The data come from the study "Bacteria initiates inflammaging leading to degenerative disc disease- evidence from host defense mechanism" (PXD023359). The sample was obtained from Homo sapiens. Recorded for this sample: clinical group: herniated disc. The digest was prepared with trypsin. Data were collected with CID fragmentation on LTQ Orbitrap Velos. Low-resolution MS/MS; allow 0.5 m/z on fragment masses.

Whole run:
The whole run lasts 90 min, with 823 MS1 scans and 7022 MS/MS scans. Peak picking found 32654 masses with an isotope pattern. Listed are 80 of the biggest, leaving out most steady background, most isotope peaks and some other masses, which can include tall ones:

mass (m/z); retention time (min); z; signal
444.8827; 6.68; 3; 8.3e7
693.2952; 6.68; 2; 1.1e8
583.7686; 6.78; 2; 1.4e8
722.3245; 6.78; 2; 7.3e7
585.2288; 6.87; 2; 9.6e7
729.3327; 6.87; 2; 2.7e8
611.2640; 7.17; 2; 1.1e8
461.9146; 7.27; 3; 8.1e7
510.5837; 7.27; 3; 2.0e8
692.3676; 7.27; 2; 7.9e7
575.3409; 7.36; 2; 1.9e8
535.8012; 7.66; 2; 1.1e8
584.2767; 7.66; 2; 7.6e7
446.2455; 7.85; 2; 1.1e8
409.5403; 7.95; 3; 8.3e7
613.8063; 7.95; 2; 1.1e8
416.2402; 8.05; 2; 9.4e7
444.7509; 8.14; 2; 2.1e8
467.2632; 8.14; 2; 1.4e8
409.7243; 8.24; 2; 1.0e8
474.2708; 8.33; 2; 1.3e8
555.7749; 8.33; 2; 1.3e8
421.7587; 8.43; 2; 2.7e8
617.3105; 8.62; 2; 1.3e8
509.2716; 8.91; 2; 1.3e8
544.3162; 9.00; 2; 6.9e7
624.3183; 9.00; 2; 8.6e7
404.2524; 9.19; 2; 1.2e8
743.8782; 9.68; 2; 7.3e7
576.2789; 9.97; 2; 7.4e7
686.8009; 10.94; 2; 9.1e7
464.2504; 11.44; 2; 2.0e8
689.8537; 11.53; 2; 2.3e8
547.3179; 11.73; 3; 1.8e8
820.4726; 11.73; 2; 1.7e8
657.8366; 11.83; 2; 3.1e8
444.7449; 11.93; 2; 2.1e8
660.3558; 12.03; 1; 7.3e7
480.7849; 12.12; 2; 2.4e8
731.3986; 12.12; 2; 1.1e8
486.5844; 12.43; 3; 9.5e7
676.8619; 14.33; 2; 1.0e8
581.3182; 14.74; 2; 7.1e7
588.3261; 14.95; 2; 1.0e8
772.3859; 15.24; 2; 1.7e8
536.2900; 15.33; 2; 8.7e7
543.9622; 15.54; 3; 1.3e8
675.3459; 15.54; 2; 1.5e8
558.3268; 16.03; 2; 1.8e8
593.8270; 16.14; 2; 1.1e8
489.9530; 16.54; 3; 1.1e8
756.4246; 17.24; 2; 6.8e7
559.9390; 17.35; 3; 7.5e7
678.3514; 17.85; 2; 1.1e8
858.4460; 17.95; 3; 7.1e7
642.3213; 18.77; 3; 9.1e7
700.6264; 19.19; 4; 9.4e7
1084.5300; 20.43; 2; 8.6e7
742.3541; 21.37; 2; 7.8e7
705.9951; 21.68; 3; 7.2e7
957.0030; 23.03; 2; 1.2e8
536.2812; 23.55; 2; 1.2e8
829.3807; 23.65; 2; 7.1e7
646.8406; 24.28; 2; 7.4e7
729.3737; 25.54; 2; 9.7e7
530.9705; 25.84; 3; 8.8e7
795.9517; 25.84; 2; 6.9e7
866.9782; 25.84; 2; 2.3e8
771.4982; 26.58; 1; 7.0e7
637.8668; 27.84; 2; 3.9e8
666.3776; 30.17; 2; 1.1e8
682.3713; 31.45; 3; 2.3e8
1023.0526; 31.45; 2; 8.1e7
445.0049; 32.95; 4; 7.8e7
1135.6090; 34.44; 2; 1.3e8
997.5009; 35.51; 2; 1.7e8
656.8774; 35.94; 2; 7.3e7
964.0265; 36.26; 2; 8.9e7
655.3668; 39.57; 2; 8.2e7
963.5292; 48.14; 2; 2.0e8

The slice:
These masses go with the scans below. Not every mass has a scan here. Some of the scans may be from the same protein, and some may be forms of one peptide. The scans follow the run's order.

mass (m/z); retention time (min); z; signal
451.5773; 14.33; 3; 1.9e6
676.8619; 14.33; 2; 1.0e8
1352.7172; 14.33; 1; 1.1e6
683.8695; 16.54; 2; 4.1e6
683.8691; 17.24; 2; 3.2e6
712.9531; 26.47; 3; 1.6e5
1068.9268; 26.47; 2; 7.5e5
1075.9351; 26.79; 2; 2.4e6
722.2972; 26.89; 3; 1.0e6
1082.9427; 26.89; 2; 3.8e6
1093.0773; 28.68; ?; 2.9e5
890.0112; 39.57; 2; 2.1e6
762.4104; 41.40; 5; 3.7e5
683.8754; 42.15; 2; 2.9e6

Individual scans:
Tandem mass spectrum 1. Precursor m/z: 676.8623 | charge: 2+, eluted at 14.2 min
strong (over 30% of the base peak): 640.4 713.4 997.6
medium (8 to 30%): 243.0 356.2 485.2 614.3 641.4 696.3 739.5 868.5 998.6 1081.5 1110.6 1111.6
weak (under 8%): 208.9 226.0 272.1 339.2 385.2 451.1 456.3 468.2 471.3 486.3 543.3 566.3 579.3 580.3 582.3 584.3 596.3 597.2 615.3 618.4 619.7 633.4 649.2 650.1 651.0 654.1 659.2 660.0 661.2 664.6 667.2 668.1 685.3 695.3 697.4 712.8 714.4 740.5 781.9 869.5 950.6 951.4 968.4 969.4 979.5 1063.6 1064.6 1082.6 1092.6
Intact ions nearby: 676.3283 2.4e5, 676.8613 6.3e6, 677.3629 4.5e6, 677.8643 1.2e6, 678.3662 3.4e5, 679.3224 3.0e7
Candidates:
1. NQLEEVPSALPR	high
From: Prolargin (PRELP, P51888)
Assignments:
mz,ion
272.1,y2
385.2,y3
456.3,y4
543.3,y5
640.4,y6
739.5,y7
868.5,y8
997.6,y9
1110.6,y10
243.0,b2
356.2,b3
485.2,b4
614.3,b5
713.4,b6
968.4,b9
1081.5,b10
226.0,b2-NH3
468.2,b4-NH3
596.3,b5-H2O
597.2,b5-NH3
695.3,b6-H2O
696.3,b6-NH3
1064.6,b10-NH3
668.1,parent-H2O++
486.3,b4 13C
615.3,b5 13C
641.4,y6 13C
697.4,b6-NH3 13C
714.4,b6 13C
740.5,y7 13C
969.4,b9 13C
998.6,y9 13C
1082.6,b10 13C
1111.6,y10 13C

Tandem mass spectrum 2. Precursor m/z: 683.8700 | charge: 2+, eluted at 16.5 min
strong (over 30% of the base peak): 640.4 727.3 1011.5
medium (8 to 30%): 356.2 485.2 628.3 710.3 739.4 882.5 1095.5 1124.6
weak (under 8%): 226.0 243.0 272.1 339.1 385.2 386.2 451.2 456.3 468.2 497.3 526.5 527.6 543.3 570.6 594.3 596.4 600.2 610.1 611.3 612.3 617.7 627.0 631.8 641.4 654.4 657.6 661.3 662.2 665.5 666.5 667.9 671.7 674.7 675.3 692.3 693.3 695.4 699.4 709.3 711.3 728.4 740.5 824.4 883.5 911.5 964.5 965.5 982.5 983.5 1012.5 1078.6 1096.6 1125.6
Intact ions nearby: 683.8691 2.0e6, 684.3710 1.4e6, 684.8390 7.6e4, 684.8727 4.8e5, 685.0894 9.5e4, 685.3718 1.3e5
Relative to scan 1, the neutral mass is about 14.02 Da heavier. The peaks in common include that scan's b2, b3, b4, y2, y3, y6 and y7. Shifted by that mass: that scan's b5 to 628.3, b6 to 727.3, b9 to 982.5, b10 to 1095.5, y8 to 882.5.
Candidates:
1. NQLEE[Methyl]VPSALPR	fairly high
From: Prolargin (PRELP, P51888)
Assignments:
mz,ion
272.1,y2
385.2,y3
640.4,y6
739.4,y7
882.5,y8
1011.5,y9
1124.6,y10
627.0,y11++
243.0,b2
356.2,b3
485.2,b4
628.3,b5
727.3,b6
982.5,b9
1095.5,b10
226.0,b2-NH3
468.2,b4-NH3
611.3,b5-NH3
709.3,b6-H2O
710.3,b6-NH3
699.4,a6
386.2,y3 13C
612.3,b5-NH3 13C
641.4,y6 13C
711.3,b6-NH3 13C
728.4,b6 13C
740.5,y7 13C
983.5,b9 13C
1012.5,y9 13C
1096.6,b10 13C
1125.6,y10 13C

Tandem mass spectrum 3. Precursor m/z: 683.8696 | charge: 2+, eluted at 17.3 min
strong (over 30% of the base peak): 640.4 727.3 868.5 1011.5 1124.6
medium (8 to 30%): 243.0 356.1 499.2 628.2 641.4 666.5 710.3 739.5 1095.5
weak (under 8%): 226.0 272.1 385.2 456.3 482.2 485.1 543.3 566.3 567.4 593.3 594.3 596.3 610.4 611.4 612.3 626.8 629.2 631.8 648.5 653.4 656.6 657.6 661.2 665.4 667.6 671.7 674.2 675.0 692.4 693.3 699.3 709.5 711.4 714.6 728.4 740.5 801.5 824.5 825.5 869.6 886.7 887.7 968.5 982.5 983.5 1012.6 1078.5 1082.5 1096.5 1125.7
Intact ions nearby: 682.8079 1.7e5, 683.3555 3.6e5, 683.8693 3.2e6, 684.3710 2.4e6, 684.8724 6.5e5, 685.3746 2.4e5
Same precursor as scan 2. A modification may sit on another residue here, which would move the fragments between the two sites. Shared peaks include scan 2's b9, b10, y2, y3, y6, y7, y9 and y10.
Candidates:
1. NQLE[Methyl]EVPSALPR	fairly high
From: Prolargin (PRELP, P51888)
Assignments:
mz,ion
272.1,y2
385.2,y3
456.3,y4
543.3,y5
640.4,y6
739.5,y7
868.5,y8
1011.5,y9
1124.6,y10
243.0,b2
356.1,b3
499.2,b4
628.2,b5
727.3,b6
982.5,b9
1095.5,b10
226.0,b2-NH3
482.2,b4-NH3
610.4,b5-H2O
611.4,b5-NH3
710.3,b6-NH3
699.3,a6
675.0,parent-H2O++
612.3,b5-NH3 13C
629.2,b5 13C
641.4,y6 13C
711.4,b6-NH3 13C
728.4,b6 13C
740.5,y7 13C
869.6,y8 13C
983.5,b9 13C
1012.6,y9 13C
1096.5,b10 13C
1125.7,y10 13C

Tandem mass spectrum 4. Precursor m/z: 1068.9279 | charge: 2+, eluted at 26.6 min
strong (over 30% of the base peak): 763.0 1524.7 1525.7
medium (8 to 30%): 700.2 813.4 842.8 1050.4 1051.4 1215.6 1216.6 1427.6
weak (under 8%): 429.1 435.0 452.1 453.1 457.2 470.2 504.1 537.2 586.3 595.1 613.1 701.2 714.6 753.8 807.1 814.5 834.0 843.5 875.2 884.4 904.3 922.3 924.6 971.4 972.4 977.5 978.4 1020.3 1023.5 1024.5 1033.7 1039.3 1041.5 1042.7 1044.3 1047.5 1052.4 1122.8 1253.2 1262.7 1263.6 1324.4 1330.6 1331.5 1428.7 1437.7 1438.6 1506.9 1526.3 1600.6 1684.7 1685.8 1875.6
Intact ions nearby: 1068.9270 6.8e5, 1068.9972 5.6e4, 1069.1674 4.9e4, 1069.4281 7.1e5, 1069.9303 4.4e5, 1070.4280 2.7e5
Candidates:
1. EC[Carbamidomethyl]YC[Carbamidomethyl]PPDFPSALYC[Carbamidomethyl]DSR	high
From: Prolargin (PRELP, P51888)
Assignments:
mz,ion
537.2,y4
700.2,y5
813.4,y6
884.4,y7
971.4,y8
1215.6,y10
1330.6,y11
1427.6,y12
1524.7,y13
763.0,y13++
1684.7,y14
842.8,y14++
924.6,y15++
453.1,b3
613.1,b4
807.1,b6
922.3,b7
1324.4,b11
1437.7,b12
1600.6,b13
1875.6,b15
1050.4,y9-H2O
595.1,b4-H2O
904.3,b7-H2O
1041.5,a8
1051.4,y9-NH3 or b8-H2O
701.2,y5 13C
814.5,y6 13C
972.4,y8 13C
1216.6,y10 13C
1331.5,y11 13C
1428.7,y12 13C
1438.6,b12 13C
1525.7,y13 13C
1685.8,y14 13C

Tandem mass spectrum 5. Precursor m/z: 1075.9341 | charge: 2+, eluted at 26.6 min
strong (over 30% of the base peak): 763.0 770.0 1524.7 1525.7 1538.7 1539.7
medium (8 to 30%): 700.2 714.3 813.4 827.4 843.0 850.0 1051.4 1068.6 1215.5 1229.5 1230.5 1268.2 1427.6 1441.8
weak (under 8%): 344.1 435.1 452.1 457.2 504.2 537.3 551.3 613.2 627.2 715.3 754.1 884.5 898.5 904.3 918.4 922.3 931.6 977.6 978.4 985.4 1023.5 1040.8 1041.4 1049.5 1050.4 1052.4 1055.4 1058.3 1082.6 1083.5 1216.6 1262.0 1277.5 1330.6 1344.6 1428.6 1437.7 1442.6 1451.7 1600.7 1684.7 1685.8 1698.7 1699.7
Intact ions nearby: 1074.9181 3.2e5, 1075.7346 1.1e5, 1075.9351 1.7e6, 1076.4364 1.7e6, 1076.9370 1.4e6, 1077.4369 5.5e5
Candidates: no peptide assigned

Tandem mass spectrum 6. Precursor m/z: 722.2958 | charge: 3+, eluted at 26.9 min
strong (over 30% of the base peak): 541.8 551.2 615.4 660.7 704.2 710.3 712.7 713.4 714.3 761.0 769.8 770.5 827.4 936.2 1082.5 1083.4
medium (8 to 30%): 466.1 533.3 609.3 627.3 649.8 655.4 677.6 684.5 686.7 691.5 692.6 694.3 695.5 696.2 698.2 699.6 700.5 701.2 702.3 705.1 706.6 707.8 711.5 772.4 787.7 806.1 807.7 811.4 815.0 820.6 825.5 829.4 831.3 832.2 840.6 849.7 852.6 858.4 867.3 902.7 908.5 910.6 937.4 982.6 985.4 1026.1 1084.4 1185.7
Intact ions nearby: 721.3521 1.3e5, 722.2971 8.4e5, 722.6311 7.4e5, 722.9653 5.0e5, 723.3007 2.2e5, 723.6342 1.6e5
Candidates: not identified

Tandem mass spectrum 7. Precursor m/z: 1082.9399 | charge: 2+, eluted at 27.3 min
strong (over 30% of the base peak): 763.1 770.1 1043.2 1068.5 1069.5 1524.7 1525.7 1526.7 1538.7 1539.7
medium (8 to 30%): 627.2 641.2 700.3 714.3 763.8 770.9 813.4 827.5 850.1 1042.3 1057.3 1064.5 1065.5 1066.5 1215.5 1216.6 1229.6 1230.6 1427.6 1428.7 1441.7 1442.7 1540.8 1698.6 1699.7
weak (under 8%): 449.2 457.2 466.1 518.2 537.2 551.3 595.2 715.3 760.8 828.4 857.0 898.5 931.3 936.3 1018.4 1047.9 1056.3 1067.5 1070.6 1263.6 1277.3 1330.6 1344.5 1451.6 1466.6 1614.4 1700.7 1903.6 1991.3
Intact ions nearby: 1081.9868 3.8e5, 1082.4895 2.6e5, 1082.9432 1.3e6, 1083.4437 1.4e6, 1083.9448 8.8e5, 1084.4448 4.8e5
Candidates: no confident match

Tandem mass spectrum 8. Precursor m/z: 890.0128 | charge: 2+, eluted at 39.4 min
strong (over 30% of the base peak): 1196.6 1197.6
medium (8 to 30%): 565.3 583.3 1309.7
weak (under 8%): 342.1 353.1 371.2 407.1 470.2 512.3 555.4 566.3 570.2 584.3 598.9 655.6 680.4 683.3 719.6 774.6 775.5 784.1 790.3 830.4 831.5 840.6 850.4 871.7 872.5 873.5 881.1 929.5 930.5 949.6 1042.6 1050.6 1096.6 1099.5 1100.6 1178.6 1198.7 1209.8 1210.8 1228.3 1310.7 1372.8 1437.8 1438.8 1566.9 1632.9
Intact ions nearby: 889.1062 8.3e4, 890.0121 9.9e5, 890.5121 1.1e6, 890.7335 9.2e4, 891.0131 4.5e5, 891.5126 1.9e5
Candidates:
1. VLEKLPGLVFLYMEK	high
From: Prolargin (PRELP, P51888)
Assignments:
mz,ion
570.2,y4
683.3,y5
830.4,y6
929.5,y7
1099.5,y9
1196.6,y10
1309.7,y11
1437.8,y12
784.1,y13++
840.6,y14++
470.2,b4
583.3,b5
680.4,b6
850.4,b8
949.6,b9
1096.6,b10
1209.8,b11
1372.8,b12
1632.9,b14
565.3,b5-H2O
584.3,b5 13C
831.5,y6 13C
930.5,y7 13C
1100.6,y9 13C
1197.6,y10 13C
1210.8,b11 13C
1310.7,y11 13C
1438.8,y12 13C

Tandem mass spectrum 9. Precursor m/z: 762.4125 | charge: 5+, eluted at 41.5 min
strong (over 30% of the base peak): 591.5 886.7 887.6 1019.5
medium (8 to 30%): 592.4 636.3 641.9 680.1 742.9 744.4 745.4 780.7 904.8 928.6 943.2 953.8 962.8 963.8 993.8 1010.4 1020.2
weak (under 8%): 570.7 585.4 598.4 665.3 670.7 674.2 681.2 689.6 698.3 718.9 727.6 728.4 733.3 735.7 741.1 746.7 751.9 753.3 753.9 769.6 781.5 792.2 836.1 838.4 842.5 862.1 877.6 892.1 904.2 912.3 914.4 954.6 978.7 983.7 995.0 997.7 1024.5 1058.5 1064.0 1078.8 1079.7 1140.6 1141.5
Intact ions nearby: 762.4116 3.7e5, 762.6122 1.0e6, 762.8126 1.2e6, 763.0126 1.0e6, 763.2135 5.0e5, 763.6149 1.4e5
Candidates:
1. VPTAIHQLYLDSNKIETIPN[Deamidated]GYFKSFPNLAFIR	low
2. VPTAIHQLYLDSNKIETIPNGYFKSFPN[Deamidated]LAFIR	very low
From: Prolargin (PRELP, P51888), if the peptide is right
Assignments, taking the likeliest candidate:
mz,ion
886.7,y15++
943.2,y16++
962.8,b17++
1019.5,b18++
993.8,y17++ or b26+++

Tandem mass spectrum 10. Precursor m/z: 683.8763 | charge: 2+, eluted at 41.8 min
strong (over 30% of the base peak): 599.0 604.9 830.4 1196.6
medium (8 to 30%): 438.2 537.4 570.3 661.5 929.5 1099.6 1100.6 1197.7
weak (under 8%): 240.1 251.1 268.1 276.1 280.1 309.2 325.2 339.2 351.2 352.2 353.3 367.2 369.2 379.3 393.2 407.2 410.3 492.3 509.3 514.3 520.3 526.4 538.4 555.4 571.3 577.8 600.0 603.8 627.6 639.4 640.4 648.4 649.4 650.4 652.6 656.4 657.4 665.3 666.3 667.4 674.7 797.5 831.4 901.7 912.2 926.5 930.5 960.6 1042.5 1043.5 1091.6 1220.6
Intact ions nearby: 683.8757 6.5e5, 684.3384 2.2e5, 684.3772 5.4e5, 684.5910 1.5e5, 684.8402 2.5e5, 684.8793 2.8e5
Compared with scan 8, this peptide measures about 412.27 Da lighter. The peaks in common include that scan's y4, y6, y7, y9 and y10. Moved by the same mass: scan 8's b6 to 268.1 (b2 here), b8 to 438.2 (b4 here), b9 to 537.4 (b5 here), b11 to 797.5 (b7 here), b12 to 960.6 (b8 here).
Candidates:
1. [Carbamidomethyl]-LPGLVFLYMEK	medium
From: Prolargin (PRELP, P51888), if the peptide is right
Assignments:
mz,ion
276.1,y2
407.2,y3
570.3,y4
830.4,y6
929.5,y7
1042.5,y8
1099.6,y9
1196.6,y10
599.0,y10++
268.1,b2
438.2,b4
537.4,b5
797.5,b7
960.6,b8
1091.6,b9
1220.6,b10
665.3,y5-H2O
240.1,a2
410.3,a4
509.3,a5
538.4,b5 13C
571.3,y4 13C
831.4,y6 13C
930.5,y7 13C
1043.5,y8 13C
1100.6,y9 13C
1197.7,y10 13C

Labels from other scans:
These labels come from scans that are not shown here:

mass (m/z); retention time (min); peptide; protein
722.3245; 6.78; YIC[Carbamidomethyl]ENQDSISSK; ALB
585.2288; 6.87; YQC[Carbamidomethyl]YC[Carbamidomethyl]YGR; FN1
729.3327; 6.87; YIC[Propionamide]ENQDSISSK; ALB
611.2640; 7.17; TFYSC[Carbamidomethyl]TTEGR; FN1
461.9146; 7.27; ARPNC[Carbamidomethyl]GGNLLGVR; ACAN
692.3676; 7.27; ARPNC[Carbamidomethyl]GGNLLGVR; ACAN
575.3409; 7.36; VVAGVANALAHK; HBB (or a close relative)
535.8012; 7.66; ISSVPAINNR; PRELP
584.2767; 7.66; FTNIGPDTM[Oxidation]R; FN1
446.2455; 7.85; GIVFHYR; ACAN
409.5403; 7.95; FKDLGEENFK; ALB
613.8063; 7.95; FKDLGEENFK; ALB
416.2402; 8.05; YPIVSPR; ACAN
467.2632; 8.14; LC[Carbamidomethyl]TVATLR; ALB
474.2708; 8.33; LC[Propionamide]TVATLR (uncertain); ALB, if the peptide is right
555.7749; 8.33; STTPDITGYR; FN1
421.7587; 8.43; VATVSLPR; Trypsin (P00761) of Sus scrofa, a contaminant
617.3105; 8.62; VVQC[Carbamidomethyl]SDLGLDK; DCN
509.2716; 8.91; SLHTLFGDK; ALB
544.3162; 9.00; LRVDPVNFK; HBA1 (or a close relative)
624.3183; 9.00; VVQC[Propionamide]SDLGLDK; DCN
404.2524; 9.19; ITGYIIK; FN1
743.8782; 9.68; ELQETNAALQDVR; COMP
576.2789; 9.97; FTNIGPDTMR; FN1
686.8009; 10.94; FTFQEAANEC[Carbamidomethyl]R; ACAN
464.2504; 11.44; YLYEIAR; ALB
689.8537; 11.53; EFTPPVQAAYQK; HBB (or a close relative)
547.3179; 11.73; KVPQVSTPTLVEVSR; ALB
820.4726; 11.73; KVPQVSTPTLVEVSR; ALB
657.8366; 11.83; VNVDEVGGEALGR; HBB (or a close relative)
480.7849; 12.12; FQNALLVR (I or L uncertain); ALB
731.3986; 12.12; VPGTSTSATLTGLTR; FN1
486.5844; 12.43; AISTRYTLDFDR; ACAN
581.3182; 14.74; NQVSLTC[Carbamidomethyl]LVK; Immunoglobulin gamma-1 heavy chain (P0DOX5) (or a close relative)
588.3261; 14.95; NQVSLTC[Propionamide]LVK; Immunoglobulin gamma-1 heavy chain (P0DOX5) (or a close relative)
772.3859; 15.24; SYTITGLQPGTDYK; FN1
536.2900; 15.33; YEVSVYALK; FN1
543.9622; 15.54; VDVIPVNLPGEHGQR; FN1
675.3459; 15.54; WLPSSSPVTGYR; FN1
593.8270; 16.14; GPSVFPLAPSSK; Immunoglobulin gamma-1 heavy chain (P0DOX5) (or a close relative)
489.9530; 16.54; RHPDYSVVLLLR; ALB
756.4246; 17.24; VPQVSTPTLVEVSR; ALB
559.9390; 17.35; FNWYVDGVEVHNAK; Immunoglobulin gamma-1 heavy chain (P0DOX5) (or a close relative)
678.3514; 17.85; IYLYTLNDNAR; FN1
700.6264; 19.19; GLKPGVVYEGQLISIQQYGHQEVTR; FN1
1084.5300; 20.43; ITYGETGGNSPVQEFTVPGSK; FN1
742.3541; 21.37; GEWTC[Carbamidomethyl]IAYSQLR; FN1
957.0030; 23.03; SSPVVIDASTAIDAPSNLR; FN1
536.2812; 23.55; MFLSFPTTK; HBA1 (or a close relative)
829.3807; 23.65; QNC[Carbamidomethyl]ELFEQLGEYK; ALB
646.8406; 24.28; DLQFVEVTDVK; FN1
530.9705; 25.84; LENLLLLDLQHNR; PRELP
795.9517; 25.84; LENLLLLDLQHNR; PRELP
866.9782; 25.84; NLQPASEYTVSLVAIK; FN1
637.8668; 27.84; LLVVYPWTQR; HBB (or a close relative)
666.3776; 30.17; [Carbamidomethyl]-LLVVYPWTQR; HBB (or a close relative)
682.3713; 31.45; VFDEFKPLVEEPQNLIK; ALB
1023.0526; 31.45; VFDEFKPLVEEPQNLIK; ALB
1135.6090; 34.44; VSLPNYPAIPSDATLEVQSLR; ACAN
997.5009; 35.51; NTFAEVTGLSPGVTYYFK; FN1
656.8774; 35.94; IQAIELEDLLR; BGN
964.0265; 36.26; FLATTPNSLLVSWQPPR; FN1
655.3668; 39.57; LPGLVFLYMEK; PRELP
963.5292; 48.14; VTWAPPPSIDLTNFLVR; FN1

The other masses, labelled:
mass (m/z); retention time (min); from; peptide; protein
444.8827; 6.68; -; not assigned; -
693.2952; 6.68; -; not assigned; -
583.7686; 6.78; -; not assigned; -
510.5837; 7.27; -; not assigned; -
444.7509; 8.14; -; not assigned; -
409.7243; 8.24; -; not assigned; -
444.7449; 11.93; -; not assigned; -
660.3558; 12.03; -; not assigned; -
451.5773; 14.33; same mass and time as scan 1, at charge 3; NQLEEVPSALPR; PRELP
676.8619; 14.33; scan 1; NQLEEVPSALPR; PRELP
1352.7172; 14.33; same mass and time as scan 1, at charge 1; NQLEEVPSALPR; PRELP
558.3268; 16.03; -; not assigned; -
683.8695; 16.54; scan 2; NQLEE[Methyl]VPSALPR; PRELP
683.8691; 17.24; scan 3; NQLE[Methyl]EVPSALPR; PRELP
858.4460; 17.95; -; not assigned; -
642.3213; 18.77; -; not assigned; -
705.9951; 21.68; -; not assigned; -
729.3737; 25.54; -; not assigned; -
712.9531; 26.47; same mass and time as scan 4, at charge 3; EC[Carbamidomethyl]YC[Carbamidomethyl]PPDFPSALYC[Carbamidomethyl]DSR; PRELP
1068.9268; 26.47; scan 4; EC[Carbamidomethyl]YC[Carbamidomethyl]PPDFPSALYC[Carbamidomethyl]DSR; PRELP
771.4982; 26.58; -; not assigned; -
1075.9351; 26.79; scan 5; not assigned; -
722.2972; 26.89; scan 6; not assigned; -
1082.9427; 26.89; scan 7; not assigned; -
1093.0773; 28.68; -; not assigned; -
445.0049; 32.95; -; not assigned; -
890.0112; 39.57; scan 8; VLEKLPGLVFLYMEK; PRELP
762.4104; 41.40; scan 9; VPTAIHQLYLDSNKIETIPN[Deamidated]GYFKSFPNLAFIR (uncertain); PRELP, if the peptide is right
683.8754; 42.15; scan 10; [Carbamidomethyl]-LPGLVFLYMEK (uncertain); PRELP, if the peptide is right

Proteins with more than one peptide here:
- Scans 1, 2, 3, 4 and 8: 3 peptides of Prolargin (PRELP, P51888). These scans cover residues 76-92 and 145-171 of its 382 residues. Scans 9 and 10 may belong here too.